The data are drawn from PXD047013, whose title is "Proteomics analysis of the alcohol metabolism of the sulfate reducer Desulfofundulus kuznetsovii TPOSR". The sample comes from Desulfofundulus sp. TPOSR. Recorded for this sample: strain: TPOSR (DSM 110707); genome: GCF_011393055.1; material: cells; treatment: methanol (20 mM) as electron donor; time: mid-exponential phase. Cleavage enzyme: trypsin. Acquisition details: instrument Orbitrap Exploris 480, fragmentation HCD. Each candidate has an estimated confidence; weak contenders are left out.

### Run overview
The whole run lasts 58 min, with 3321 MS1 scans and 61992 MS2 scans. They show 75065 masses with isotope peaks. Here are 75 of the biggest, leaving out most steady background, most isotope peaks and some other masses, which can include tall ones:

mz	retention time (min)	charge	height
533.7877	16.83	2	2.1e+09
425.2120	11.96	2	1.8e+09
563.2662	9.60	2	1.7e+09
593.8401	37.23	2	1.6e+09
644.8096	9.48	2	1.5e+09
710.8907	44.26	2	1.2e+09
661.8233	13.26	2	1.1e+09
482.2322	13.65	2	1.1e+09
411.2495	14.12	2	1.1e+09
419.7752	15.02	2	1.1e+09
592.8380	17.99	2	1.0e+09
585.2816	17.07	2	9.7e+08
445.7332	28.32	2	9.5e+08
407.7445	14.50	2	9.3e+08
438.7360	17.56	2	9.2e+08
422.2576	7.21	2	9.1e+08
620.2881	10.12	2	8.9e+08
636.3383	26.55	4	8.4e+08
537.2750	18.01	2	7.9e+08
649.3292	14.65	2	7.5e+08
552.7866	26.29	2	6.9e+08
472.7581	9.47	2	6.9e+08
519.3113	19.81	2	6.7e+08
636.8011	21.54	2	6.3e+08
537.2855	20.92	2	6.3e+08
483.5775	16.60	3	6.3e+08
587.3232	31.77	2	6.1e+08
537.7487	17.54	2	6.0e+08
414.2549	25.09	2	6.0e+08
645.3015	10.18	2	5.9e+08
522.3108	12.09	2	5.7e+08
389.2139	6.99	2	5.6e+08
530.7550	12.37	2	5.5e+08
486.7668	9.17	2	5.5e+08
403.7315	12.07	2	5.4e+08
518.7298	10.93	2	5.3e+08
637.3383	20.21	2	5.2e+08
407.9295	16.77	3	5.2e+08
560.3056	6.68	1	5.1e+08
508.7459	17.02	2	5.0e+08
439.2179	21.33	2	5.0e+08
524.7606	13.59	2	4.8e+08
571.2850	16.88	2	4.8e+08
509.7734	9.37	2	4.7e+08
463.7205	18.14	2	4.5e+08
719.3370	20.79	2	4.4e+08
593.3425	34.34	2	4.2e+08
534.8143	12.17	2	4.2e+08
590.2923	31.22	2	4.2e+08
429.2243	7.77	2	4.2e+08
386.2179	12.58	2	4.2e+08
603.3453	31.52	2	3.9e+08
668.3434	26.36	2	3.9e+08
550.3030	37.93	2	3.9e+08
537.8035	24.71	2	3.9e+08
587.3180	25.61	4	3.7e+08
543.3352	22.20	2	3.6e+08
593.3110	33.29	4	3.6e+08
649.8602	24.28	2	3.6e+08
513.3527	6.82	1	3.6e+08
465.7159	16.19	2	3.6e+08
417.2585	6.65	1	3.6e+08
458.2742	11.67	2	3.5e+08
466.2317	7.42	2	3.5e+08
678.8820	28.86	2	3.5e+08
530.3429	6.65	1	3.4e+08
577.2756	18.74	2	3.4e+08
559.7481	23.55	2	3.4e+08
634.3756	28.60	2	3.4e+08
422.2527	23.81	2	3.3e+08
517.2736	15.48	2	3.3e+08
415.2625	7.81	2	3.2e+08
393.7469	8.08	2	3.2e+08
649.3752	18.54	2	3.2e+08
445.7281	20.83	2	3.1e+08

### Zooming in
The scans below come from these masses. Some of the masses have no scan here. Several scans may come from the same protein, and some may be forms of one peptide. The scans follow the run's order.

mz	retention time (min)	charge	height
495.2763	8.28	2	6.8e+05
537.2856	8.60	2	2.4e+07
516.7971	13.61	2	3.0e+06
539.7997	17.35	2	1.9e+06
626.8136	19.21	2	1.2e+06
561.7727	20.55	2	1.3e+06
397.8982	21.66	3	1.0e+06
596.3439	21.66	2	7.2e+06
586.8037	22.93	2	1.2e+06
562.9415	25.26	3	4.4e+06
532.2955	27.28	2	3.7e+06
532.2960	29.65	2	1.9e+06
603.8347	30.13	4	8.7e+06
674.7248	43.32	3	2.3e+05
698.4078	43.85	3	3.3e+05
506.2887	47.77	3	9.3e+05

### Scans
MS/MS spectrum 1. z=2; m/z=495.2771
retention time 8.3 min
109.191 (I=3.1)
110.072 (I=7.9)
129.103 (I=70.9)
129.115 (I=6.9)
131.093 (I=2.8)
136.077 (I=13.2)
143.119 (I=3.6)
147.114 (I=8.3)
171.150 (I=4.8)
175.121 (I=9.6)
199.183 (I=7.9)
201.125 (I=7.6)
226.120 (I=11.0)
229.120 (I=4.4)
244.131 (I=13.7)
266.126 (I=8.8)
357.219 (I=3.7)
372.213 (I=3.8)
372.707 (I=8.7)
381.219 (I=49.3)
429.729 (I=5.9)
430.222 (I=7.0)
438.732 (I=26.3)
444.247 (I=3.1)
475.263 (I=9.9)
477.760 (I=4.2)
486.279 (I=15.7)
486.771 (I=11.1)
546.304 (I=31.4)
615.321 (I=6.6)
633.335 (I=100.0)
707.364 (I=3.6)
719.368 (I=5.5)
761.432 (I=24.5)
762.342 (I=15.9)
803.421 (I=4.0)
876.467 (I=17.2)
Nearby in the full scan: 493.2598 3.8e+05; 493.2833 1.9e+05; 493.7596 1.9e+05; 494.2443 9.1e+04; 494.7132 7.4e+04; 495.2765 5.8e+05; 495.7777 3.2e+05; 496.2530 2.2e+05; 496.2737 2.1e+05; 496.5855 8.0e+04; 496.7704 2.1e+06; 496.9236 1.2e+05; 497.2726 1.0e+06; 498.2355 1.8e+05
ID: LDKSANSVR
Confidence: 99%
From: Malate dehydrogenase (mdh, A0A1M6BJ77, Desulfofundulus thermosubterraneus)
Fragment annotation:
mz,ion
633.335,y6
381.219,y7 2+
546.304,y5
438.732,y8 2+
761.432,y7
876.467,y8
244.131,int(DK)
475.263,y4
175.121,y1
372.707,y7-NH3 2+
201.125,a2
430.222,y8-NH3 2+
129.115,immonium R
615.321,y6-H2O
429.729,y8-H2O 2+
229.120,b2
372.213,y7-H2O 2+
357.219,b3
444.247,b4

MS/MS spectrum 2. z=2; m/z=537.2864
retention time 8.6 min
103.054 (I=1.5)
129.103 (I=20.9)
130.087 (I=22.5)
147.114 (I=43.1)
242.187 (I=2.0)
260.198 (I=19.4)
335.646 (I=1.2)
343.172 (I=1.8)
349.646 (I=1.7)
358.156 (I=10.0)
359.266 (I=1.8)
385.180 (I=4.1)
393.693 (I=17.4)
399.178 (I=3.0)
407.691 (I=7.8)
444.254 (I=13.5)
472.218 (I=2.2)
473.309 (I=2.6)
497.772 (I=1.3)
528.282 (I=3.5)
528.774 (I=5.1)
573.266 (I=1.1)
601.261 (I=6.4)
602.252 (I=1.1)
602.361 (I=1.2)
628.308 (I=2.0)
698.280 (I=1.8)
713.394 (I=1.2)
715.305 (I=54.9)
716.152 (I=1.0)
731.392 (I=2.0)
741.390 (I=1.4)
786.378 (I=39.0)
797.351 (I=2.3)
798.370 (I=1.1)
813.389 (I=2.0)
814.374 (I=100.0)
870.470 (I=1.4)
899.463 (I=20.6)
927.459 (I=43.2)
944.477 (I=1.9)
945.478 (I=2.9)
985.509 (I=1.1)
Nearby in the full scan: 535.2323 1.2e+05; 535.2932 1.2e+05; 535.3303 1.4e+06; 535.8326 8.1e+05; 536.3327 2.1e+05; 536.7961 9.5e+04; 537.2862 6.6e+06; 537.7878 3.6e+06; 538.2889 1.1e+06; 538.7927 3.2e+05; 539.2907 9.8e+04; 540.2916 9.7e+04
ID: ADREENVIK
Confidence: 99%
From: Large ribosomal subunit protein uL4 (rplD, A0A1M6G7V7, Desulfofundulus thermosubterraneus)
Fragment annotation:
mz,ion
814.374,b7
715.305,b6
927.459,b8
147.114,y1
786.378,a7
130.087,y1-NH3
129.103,y1-H2O
899.463,a8
260.198,y2
444.254,y7 2+
358.156,b6 2+
407.691,b7 2+
601.261,b5
528.774,precursor-NH3 2+
528.282,precursor-H2O 2+
399.178,b7-NH3 2+
473.309,y4
797.351,b7-NH3
472.218,b4
242.187,y2-H2O
731.392,y6
359.266,y3
343.172,b3
698.280,b6-NH3
349.646,b6-NH3 2+
870.470,y7-NH3
713.394,y6-H2O
985.509,y8-NH3
573.266,a5

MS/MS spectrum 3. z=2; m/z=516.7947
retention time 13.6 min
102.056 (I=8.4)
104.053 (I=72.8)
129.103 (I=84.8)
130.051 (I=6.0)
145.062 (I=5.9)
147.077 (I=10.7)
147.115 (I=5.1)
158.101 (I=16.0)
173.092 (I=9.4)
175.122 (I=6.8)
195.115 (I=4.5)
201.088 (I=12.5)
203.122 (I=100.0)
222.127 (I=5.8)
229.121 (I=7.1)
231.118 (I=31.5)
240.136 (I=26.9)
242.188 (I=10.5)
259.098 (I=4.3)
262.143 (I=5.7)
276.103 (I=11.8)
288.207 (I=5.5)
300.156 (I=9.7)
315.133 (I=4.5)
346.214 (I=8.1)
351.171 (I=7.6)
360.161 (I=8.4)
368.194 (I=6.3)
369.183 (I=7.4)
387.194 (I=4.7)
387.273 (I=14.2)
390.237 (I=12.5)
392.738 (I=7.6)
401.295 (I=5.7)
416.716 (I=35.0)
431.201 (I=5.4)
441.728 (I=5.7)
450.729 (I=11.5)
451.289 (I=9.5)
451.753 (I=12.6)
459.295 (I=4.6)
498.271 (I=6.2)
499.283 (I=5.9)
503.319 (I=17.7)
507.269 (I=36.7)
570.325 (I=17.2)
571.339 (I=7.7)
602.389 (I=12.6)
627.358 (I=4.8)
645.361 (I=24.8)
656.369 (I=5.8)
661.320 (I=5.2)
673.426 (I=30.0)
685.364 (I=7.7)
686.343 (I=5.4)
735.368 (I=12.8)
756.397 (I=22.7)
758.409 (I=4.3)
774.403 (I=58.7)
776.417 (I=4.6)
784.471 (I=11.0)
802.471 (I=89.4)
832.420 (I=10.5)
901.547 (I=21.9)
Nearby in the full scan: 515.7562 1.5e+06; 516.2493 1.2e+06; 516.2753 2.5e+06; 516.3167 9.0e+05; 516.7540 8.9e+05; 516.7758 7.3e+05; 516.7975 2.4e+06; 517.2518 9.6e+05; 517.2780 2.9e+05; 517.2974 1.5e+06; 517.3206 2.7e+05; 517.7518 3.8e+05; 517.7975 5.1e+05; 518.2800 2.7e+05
ID: MVEAVLKDK
Confidence: 99%
From: Malate dehydrogenase (mdh, A0A1M6BJ77, Desulfofundulus thermosubterraneus)
Fragment annotation:
mz,ion
203.122,a2
802.471,y7
129.103,y1-H2O
104.053,immonium M
231.118,b2
673.426,y6
901.547,y8
503.319,y4
602.389,y5
390.237,y3
201.088,int(EA)
784.471,y7-H2O
242.188,int(LK)
300.156,int(VEA)
173.092,int(EA-CO)
360.161,b3
102.056,immonium E
392.738,y7-H2O 2+
229.121,int(VE)
262.143,y2
431.201,b4
147.115,y1

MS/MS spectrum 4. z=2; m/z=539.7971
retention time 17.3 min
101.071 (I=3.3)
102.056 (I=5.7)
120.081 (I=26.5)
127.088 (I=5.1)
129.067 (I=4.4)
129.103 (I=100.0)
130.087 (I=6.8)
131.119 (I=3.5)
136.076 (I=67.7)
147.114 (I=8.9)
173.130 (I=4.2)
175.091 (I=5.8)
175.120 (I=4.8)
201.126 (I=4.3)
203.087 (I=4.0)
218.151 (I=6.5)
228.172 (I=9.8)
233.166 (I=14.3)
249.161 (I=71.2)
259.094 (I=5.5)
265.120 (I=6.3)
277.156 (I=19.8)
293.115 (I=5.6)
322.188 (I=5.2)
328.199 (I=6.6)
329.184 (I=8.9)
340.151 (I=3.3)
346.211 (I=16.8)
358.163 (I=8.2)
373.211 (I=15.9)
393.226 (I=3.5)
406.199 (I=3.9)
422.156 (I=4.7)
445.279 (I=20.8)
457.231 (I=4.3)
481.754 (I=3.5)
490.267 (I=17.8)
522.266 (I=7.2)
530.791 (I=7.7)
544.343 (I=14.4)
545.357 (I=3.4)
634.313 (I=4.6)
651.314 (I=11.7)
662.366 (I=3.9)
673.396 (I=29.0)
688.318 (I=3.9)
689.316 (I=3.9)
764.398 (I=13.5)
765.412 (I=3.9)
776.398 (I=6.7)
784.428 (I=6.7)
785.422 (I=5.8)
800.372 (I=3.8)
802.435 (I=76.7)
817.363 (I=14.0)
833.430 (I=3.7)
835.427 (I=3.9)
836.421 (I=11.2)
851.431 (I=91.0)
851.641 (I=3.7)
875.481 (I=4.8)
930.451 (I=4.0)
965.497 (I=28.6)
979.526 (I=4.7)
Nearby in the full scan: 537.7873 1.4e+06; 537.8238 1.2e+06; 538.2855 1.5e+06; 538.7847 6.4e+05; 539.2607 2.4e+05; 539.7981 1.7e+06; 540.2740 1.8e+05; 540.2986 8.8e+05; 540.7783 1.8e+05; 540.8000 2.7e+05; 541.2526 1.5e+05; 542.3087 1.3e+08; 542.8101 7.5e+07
ID: LYEEVVQAK
Confidence: 99%
From: histidine kinase (SAMN02745219_01165, A0A1M6EAU4, Desulfofundulus thermosubterraneus)
Fragment annotation:
mz,ion
129.103,y1-H2O
802.435,y7
249.161,a2
136.076,immonium Y
673.396,y6
965.497,y8
445.279,y4
277.156,b2
346.211,y3
544.343,y5
147.114,y1
329.184,y3-NH3
358.163,int(EEV)
530.791,precursor-H2O 2+
130.087,y1-NH3
784.428,y7-H2O
328.199,y3-H2O
218.151,y2
265.120,int(YE-CO)
102.056,immonium E
293.115,int(YE)
259.094,int(EE)
422.156,int(YEE)
634.313,b5
457.231,int(EEVV)
201.126,y2-NH3
406.199,b3
101.071,immonium Q
340.151,int(EEV-H2O)

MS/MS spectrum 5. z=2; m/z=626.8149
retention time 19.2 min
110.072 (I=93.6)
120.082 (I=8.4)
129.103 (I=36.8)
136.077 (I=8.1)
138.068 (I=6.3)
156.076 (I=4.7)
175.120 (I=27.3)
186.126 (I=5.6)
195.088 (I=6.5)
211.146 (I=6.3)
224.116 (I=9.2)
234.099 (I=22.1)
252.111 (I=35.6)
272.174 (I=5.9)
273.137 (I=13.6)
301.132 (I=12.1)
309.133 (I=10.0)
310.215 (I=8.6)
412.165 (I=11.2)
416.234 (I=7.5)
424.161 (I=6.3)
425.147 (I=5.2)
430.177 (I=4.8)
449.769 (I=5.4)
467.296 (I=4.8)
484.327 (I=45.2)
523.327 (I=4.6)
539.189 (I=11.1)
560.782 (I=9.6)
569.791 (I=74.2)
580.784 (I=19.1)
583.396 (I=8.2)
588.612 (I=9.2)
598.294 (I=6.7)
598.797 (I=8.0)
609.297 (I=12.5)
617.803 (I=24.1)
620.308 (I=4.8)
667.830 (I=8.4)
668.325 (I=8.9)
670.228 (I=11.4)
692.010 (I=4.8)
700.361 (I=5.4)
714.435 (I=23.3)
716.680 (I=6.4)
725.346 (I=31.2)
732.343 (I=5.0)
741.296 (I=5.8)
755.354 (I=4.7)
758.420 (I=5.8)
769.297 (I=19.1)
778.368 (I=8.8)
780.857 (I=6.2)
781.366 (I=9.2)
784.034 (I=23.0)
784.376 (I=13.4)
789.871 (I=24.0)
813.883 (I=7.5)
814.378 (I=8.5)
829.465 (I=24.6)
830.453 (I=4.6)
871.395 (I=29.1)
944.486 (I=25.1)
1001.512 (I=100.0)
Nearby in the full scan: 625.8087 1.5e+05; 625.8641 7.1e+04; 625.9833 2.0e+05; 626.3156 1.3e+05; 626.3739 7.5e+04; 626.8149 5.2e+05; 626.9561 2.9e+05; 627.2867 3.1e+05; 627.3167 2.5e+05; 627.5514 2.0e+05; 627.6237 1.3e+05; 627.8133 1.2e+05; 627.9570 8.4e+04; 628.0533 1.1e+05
ID: GGHGDDMVPLVR
Confidence: 99%
From: Malate dehydrogenase (mdh, A0A1M6BJ77, Desulfofundulus thermosubterraneus)
Fragment annotation:
mz,ion
1001.512,y9
110.072,immonium H
569.791,y10 2+
484.327,y4
252.111,b3
175.120,y1
944.486,y8
829.465,y7
617.803,precursor-H2O 2+
714.435,y6
234.099,b3-H2O
769.297,b8
670.228,b7
539.189,b6
309.133,b4
560.782,y10-H2O 2+
224.116,a3
310.215,int(VPL)
583.396,y5
195.088,int(GH)
211.146,int(PL)
424.161,b5
425.147,int(HGDD)
467.296,y4-NH3

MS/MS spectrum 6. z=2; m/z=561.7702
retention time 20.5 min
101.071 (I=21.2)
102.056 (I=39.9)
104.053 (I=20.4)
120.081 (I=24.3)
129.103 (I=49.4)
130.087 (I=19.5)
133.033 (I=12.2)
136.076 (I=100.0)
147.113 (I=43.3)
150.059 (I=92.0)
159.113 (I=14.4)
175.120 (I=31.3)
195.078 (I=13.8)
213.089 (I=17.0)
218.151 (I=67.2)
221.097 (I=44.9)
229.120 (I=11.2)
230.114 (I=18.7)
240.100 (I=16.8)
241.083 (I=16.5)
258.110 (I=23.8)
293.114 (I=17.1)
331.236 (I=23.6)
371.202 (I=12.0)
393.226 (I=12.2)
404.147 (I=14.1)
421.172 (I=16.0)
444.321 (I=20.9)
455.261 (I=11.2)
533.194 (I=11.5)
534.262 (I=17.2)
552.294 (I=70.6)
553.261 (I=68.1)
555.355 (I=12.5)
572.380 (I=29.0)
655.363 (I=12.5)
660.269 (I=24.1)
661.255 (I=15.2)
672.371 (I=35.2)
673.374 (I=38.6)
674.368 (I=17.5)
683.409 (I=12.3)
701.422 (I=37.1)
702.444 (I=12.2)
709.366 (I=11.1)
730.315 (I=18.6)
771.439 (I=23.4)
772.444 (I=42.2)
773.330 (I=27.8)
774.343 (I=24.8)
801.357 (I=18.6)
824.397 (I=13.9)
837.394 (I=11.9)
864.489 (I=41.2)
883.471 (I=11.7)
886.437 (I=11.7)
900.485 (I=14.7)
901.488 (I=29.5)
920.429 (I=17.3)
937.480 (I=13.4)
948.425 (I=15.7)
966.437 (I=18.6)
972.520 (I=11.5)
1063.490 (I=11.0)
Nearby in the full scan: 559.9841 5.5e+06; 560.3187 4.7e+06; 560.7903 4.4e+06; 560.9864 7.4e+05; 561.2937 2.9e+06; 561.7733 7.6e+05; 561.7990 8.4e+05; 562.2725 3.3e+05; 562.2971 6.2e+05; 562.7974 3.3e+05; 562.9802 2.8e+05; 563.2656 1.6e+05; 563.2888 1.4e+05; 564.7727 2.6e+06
ID: REWEEAFR
Confidence: 90%
From: histidine kinase (SAMN02745219_01165, A0A1M6EAU4, Desulfofundulus thermosubterraneus)
Fragment annotation:
mz,ion
553.261,precursor-NH3 2+
102.056,immonium E
175.120,y1
120.081,immonium F
966.437,y7
730.315,b5
801.357,b6
920.429,a7
948.425,b7
393.226,y3
837.394,y6

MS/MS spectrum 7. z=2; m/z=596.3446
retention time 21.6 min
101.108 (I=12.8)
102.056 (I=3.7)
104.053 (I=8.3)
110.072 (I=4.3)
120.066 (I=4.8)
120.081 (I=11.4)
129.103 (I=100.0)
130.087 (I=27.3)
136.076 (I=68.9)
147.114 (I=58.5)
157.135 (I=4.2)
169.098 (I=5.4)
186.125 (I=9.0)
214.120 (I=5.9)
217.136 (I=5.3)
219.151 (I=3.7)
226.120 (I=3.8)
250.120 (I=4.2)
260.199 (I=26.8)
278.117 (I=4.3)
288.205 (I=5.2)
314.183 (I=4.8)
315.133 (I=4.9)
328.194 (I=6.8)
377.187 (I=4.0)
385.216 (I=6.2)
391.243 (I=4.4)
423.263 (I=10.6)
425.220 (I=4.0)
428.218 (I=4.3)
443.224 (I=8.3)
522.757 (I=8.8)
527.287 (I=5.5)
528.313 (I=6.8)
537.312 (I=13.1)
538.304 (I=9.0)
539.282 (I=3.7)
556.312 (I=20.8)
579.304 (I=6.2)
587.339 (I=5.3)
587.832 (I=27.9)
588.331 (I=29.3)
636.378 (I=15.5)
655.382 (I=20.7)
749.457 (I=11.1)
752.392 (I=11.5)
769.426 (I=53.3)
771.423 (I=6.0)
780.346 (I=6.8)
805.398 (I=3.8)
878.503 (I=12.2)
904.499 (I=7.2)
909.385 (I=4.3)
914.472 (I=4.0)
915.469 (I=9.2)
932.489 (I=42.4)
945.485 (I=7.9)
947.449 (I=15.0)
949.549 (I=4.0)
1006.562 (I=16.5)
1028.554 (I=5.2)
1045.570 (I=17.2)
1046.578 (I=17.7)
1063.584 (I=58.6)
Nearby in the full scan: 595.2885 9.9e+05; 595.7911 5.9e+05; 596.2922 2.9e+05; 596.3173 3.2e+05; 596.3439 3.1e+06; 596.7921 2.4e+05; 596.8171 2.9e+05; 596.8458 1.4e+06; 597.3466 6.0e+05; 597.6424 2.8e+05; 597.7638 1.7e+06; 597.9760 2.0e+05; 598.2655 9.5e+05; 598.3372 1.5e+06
ID: KGGAEIVNYLK
Confidence: 99%
From: Malate dehydrogenase (mdh, A0A1M6BJ77, Desulfofundulus thermosubterraneus)
Fragment annotation:
mz,ion
129.103,y1-H2O
136.076,immonium Y
1063.584,y10
147.114,y1
769.426,b8
932.489,b9
588.331,precursor-NH3 2+ M+1
587.832,precursor-NH3 2+
130.087,y1-NH3
260.199,y2
556.312,b6
655.382,b7
1046.578,b10 M+1
1045.570,b10
1006.562,y9
636.378,y5
537.312,y4
101.108,a1
878.503,y7
752.392,b8-NH3
749.457,y6
423.263,y3
915.469,b9-NH3
186.125,b2
538.304,b6-H2O
443.224,b5
904.499,a9
328.194,b7 2+
385.216,b8 2+
214.120,int(VN)
169.098,b2-NH3
587.339,precursor-H2O 2+
1028.554,b10-NH3
315.133,int(GGAE)
314.183,b4
278.117,int(NY)
250.120,int(NY-CO)
914.472,b9-H2O
949.549,y8
425.220,b5-H2O
377.187,int(VNY)
226.120,b3-NH3
102.056,immonium E
539.282,b6-NH3

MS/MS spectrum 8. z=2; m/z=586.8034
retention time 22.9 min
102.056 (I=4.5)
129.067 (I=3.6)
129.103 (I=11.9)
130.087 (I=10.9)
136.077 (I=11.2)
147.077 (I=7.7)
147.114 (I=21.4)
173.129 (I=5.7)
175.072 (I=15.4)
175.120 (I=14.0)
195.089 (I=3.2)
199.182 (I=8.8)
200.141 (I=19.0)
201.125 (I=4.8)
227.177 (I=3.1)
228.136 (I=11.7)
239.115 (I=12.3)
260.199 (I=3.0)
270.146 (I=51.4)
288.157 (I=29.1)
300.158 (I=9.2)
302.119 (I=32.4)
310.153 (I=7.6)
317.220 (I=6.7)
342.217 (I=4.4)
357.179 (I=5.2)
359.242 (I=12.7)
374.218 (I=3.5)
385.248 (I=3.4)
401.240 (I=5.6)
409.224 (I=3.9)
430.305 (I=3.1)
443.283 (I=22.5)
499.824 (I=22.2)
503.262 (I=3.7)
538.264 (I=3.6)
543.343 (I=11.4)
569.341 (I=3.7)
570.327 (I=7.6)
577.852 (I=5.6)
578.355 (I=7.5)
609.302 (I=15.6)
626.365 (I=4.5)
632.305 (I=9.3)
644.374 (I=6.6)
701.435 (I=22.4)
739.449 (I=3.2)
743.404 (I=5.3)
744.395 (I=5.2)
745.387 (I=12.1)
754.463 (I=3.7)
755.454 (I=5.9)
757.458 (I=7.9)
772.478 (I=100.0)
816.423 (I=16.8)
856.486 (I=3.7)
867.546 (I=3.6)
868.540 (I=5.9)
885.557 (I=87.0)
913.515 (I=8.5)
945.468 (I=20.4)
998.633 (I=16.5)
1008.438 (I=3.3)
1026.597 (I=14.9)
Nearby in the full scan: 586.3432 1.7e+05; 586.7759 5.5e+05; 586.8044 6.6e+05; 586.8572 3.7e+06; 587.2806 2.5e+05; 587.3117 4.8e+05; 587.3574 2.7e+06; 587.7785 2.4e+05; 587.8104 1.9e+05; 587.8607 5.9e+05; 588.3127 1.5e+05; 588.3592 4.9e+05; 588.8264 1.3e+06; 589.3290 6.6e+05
ID: NLEALEEAGAR
Confidence: 90%
From: Cobyrinate a,c-diamide synthase (cbiA, A0A1M6DAQ9, Desulfofundulus thermosubterraneus)
Fragment annotation:
mz,ion
945.468,y9
200.141,a2
816.423,y8
175.120,y1
745.387,y7
228.136,b2
632.305,y6
357.179,b3
102.056,immonium E
503.262,y5
374.218,y4

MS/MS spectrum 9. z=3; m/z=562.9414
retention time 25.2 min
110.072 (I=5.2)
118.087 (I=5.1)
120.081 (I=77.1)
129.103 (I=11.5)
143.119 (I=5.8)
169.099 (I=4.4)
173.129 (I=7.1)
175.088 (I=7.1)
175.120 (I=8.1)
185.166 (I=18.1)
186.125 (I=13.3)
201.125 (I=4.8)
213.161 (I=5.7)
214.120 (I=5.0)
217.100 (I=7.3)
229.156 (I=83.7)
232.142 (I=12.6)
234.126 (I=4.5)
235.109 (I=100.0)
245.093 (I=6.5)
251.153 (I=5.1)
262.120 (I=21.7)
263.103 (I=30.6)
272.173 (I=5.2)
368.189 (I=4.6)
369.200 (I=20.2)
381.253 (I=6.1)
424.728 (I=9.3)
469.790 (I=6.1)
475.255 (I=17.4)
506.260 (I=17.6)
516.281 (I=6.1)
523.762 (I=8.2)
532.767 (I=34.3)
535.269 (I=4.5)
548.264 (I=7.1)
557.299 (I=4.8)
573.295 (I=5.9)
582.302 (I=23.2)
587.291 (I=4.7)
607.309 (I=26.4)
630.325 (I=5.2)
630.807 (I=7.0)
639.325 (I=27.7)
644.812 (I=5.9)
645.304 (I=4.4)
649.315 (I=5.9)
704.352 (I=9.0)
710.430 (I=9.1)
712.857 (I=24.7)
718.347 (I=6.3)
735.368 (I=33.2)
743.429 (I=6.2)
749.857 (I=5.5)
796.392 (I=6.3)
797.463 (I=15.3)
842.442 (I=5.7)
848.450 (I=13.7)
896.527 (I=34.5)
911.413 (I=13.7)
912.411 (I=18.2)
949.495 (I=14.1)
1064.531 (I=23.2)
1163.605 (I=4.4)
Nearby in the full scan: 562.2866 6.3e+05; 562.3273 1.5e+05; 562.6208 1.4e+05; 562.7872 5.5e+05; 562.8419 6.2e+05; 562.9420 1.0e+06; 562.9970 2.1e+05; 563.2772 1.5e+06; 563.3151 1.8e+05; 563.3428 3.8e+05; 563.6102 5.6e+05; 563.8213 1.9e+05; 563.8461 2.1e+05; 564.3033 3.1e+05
ID: DFFNVDTIQTHHGR
Confidence: 99%
From: 2-oxoglutarate ferredoxin oxidoreductase subunit beta (SAMN02745219_02101, A0A1M6HU90, Desulfofundulus thermosubterraneus)
Fragment annotation:
mz,ion
235.109,a2
120.081,immonium F
532.767,y9 2+
735.368,y6
263.103,b2
639.325,y11 2+
607.309,y5
712.857,y12 2+
1064.531,y9
582.302,y10 2+
262.120,int(FN)
369.200,y3
506.260,y4
475.255,y8 2+
949.495,y8
848.450,y7
186.125,int(NV-CO)
232.142,y2
424.728,y7 2+
704.352,y12-NH3 2+
523.762,y9-H2O 2+
175.120,y1
630.807,y11-NH3 2+
245.093,b2-H2O
718.347,y6-NH3
573.295,y10-H2O 2+
630.325,y11-H2O 2+
110.072,immonium H
214.120,int(NV)
368.189,y6 2+
234.126,int(FN-CO)
1163.605,y10

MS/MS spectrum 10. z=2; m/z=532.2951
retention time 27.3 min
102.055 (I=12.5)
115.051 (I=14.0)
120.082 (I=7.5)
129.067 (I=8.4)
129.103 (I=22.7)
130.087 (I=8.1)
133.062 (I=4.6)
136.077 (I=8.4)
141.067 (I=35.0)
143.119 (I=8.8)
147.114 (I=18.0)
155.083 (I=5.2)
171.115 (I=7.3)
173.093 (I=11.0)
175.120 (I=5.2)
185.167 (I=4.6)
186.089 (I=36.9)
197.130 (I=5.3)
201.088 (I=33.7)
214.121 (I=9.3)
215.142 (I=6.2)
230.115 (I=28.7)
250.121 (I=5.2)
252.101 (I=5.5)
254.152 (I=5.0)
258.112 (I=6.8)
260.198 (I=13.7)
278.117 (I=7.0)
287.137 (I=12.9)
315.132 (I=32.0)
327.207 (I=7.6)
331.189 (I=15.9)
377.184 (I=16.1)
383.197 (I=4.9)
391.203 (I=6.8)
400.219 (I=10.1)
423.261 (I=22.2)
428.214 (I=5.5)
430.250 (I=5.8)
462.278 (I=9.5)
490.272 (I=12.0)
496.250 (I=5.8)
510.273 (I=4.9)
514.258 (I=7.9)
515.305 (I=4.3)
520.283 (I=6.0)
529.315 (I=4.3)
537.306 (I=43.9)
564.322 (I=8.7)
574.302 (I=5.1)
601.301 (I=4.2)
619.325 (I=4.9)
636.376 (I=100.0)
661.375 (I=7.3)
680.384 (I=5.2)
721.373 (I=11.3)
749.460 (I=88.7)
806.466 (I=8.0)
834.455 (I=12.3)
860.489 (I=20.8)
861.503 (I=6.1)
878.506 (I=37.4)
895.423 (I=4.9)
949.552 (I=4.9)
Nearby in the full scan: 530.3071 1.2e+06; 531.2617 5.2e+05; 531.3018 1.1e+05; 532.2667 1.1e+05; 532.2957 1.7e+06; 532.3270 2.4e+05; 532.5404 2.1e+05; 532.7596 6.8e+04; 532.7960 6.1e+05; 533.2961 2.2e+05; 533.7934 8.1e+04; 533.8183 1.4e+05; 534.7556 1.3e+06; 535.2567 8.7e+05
Compared with scan 7, this peptide measures about 128.10 Da lighter. Recurring here: scan 7's y1, y2, y3, y4, y5, y6 and y7. Shifted by that mass: scan 7's b4 to 186.089 (b3 here), b5 to 315.132 (b4 here), b6 to 428.214 (b5 here).
ID: GGAEIVNYLK
Confidence: 99%
From: Malate dehydrogenase (mdh, A0A1M6BJ77, Desulfofundulus thermosubterraneus)
Fragment annotation:
mz,ion
636.376,y5
749.460,y6
537.306,y4
878.506,y7
186.089,b3
201.088,int(AE)
315.132,b4
129.103,y1-H2O
423.261,y3
860.489,y7-H2O
147.114,y1
377.184,int(VNY)
115.051,b2
260.198,y2
287.137,a4
102.055,immonium E
490.272,int(IVNY)
173.093,int(AE-CO)
400.219,a5
214.121,int(VN)
136.077,immonium Y
129.067,int(GA)
130.087,y1-NH3
327.207,int(IVN)
278.117,int(NY)
258.112,int(GAE)
391.203,int(NYL)
520.283,y4-NH3
428.214,b5
250.121,int(NY-CO)

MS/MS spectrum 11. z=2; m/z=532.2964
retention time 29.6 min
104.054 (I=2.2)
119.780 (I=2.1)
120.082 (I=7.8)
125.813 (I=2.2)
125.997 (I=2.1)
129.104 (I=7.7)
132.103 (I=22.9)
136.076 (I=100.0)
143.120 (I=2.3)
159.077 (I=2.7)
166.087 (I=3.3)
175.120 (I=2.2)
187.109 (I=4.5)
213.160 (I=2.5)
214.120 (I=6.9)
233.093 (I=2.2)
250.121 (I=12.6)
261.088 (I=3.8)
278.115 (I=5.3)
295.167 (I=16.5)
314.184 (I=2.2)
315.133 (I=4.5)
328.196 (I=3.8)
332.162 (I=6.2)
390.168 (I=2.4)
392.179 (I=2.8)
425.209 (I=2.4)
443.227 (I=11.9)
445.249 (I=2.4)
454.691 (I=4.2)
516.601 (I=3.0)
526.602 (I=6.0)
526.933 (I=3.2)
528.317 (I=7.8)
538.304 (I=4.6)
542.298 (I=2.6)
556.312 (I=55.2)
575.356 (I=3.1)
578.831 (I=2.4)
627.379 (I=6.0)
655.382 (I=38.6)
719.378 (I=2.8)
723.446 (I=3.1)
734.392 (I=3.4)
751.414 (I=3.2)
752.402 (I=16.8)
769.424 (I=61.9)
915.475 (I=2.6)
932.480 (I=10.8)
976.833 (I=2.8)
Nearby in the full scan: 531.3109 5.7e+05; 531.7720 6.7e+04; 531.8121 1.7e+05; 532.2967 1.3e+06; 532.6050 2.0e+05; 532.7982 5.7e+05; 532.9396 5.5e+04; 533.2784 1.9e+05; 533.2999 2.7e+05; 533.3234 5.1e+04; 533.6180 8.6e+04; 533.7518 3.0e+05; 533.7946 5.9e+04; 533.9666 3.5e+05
Against scan 7, the neutral mass is about 128.10 Da lighter. The peaks in common include scan 7's b4, b5, b6, b7, b7 2+, b8 and b9. Moved by the same mass: that scan's y2 to 132.103 (y1 here), y3 to 295.167 (y2 here).
ID: KGGAEIVNYL
Confidence: 99%
From: Malate dehydrogenase (mdh, A0A1M6BJ77, Desulfofundulus thermosubterraneus)
Fragment annotation:
mz,ion
136.076,immonium Y
769.424,b8
556.312,b6
655.382,b7
132.103,y1
752.402,b8-NH3
295.167,y2
250.121,int(NY-CO)
443.227,b5
932.480,b9
528.317,a6
214.120,int(VN)
278.115,int(NY)
538.304,b6-H2O
315.133,int(GGAE)
328.196,b7 2+
751.414,b8-H2O
213.160,int(IV)
314.184,b4

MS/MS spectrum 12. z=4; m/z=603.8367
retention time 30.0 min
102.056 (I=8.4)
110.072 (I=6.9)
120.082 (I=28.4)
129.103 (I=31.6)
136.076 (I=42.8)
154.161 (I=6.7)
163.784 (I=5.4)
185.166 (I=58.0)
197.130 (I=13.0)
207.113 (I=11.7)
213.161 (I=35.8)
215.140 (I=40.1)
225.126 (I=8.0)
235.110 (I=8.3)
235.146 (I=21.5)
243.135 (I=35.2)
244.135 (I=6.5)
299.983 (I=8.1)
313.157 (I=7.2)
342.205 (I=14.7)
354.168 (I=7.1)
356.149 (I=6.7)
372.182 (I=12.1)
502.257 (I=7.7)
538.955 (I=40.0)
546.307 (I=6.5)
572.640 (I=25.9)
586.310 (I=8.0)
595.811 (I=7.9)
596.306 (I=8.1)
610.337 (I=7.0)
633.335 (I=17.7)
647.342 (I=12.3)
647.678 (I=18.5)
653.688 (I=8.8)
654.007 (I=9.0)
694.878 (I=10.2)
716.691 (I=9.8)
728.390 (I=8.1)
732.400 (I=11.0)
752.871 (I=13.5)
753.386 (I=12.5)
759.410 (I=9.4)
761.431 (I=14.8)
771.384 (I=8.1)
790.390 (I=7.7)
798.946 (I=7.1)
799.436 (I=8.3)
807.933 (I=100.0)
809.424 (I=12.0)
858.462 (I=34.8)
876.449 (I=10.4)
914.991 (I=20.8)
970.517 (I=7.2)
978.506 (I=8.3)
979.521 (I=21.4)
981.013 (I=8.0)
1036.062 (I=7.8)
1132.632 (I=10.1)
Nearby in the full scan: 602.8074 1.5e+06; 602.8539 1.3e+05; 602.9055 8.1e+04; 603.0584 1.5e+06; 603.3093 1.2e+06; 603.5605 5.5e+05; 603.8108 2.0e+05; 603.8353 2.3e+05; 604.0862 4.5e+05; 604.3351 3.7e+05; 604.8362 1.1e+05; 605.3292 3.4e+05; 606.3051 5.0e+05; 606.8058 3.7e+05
Compared with scan 1, the neutral mass is about 1422.78 Da heavier. Shared peaks include that scan's y5, y6, y7 and y8.
ID: VLEIELTPEEKAALDKSANSVR
Confidence: 99%
From: Malate dehydrogenase (mdh, A0A1M6BJ77, Desulfofundulus thermosubterraneus)
Fragment annotation:
mz,ion
807.933,y15 2+
185.166,a2
215.140,int(LT)
538.955,y15 3+
213.161,b2
243.135,int(LE)
858.462,y16 2+
572.640,y16 3+
979.521,y18 2+
914.991,y17 2+
633.335,y6
761.431,y7
342.205,b3
197.130,int(LT-H2O)
372.182,int(EIE)
876.449,y8
694.878,y13 2+
759.410,y14 2+
102.056,immonium E
225.126,int(LE-H2O)
1036.062,y19 2+
970.517,y18-H2O 2+
354.168,int(EIE-H2O)
610.337,y17 3+
356.149,int(PEE)
546.307,y5

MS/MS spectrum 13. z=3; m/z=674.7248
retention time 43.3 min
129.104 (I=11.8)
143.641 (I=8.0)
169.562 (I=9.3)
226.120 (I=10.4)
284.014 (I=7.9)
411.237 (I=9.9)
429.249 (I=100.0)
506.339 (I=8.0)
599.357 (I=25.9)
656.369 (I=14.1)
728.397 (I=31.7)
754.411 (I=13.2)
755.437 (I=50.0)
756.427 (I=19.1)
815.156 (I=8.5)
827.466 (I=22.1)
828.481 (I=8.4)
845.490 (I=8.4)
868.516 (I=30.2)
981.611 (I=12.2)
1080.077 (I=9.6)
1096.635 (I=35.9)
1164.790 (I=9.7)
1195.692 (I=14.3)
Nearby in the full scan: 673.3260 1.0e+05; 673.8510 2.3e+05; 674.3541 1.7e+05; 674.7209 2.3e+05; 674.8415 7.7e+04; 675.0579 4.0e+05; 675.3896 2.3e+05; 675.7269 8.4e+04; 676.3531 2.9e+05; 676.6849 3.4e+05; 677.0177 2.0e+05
ID: KELGDIVLIDVVEGIPQGK
Confidence: 99%
From: Malate dehydrogenase (mdh, A0A1M6BJ77, Desulfofundulus thermosubterraneus)
Fragment annotation:
mz,ion
429.249,y4
755.437,b7
1096.635,b10
728.397,y7
868.516,b8
599.357,y6
827.466,y8
1195.692,b11
656.369,b6
981.611,b9
129.104,y1-H2O
226.120,int(PQ)
411.237,y4-H2O

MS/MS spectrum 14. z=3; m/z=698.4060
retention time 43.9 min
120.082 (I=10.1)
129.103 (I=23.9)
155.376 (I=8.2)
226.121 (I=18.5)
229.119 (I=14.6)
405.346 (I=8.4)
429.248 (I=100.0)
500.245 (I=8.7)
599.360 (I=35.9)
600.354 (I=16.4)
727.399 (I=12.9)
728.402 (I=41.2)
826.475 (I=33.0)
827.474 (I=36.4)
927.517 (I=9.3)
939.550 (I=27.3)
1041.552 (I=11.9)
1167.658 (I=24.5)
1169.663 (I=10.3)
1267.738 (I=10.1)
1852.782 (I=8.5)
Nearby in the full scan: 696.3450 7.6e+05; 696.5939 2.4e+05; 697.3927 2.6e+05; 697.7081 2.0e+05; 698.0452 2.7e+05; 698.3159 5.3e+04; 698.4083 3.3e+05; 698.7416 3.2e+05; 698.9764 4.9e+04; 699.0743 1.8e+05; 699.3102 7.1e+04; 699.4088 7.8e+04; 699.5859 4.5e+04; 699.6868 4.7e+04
Relative to scan 13, this peptide measures about 71.04 Da heavier. Recurring here: scan 13's y4, y6, y7 and y8. Moved by the same mass: that scan's b6 to 727.399 (b7 here), b7 to 826.475 (b8 here), b8 to 939.550 (b9 here), b10 to 1167.658 (b11 here).
ID: AKELGDIVLIDVVEGIPQGK
Confidence: 90%
From: Malate dehydrogenase (mdh, A0A1M6BJ77, Desulfofundulus thermosubterraneus)
Fragment annotation:
mz,ion
429.248,y4
728.402,y7
827.474,y8
599.360,y6
826.475,b8
939.550,b9
1167.658,b11
129.103,y1-H2O
226.121,int(PQ)
229.119,int(DI)
727.399,b7
1041.552,y10
1267.738,y12

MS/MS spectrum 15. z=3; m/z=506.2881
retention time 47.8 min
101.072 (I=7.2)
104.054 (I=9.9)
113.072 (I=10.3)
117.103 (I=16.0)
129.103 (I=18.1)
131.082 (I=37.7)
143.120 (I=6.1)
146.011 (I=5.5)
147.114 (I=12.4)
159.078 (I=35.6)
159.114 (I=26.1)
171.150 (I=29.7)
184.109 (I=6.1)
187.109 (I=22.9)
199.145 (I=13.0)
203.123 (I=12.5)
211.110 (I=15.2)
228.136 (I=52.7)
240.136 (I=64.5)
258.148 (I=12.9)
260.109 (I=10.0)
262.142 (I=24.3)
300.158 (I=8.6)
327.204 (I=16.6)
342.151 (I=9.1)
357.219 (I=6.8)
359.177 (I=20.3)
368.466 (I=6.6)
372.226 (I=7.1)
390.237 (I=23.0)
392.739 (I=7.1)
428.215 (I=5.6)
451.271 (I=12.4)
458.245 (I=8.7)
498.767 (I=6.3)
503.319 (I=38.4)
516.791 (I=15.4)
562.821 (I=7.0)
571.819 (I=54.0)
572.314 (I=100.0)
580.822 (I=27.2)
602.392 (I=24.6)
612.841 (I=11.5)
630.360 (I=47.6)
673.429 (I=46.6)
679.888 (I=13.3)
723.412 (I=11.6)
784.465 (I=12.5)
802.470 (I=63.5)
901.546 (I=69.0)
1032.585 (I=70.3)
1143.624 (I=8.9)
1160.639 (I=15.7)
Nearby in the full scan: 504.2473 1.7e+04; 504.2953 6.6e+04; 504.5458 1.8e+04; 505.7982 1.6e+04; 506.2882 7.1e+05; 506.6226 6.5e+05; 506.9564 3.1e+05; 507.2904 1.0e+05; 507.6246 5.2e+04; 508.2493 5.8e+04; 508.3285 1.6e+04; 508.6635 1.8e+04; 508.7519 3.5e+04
Compared with scan 3, the neutral mass is about 484.27 Da heavier. Shared peaks include that scan's y1, y2, y3, y4, y5, y6, y7 and y8.
ID: ASVVQMVEAVLKDK
Confidence: 99%
From: Malate dehydrogenase (mdh, A0A1M6BJ77, Desulfofundulus thermosubterraneus)
Fragment annotation:
mz,ion
572.314,y10-NH3 2+
1032.585,y9
901.546,y8
240.136,b3-H2O
802.470,y7
571.819,y10-H2O 2+
228.136,int(VQ)
630.360,y11 2+
673.429,y6
503.319,y4
131.082,a2
159.078,b2
171.150,int(VV-CO)
580.822,y10 2+
602.392,y5
262.142,y2
390.237,y3
187.109,y3-NH3 2+
359.177,int(VQM)
129.103,y1-H2O
327.204,int(VVQ)
1160.639,y10
516.791,y9 2+
679.888,y12 2+
199.145,int(VV)
258.148,b3
784.465,y7-H2O
147.114,y1
451.271,y8 2+
723.412,y13 2+
260.109,int(QM)
104.054,immonium M
1143.624,y10-NH3
458.245,int(VVQM)
300.158,int(VEA)
101.072,immonium Q
392.739,y7-H2O 2+
372.226,y3-H2O
357.219,b4

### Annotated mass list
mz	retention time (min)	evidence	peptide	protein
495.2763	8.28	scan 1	LDKSANSVR	mdh
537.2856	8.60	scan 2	ADREENVIK	rplD
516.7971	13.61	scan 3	MVEAVLKDK	mdh
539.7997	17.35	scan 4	LYEEVVQAK	histidine kinase (A0A1M6EAU4)
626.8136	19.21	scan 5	GGHGDDMVPLVR	mdh
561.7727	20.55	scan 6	REWEEAFR	histidine kinase (A0A1M6EAU4)
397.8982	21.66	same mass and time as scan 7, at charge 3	KGGAEIVNYLK	mdh
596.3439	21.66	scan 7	KGGAEIVNYLK	mdh
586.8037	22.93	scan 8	NLEALEEAGAR	cbiA
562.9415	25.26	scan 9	DFFNVDTIQTHHGR	2-oxoglutarate ferredoxin oxidoreductase subunit beta (A0A1M6HU90)
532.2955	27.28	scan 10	GGAEIVNYLK	mdh
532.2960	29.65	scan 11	KGGAEIVNYL	mdh
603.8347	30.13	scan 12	VLEIELTPEEKAALDKSANSVR	mdh
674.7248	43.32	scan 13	KELGDIVLIDVVEGIPQGK	mdh
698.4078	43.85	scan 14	AKELGDIVLIDVVEGIPQGK	mdh
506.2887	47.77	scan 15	ASVVQMVEAVLKDK	mdh

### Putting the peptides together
- Scans 1, 3, 5, 7, 10, 11, 12, 13, 14 and 15: 10 peptides of Malate dehydrogenase (mdh, A0A1M6BJ77, Desulfofundulus thermosubterraneus). These scans cover residues 24-43, 174-185, 212-222, 232-245 and 280-301 of its 310 residues.
- Scans 4 and 6: 2 peptides of histidine kinase (SAMN02745219_01165, A0A1M6EAU4, Desulfofundulus thermosubterraneus). These scans cover residues 192-208 of its 452 residues.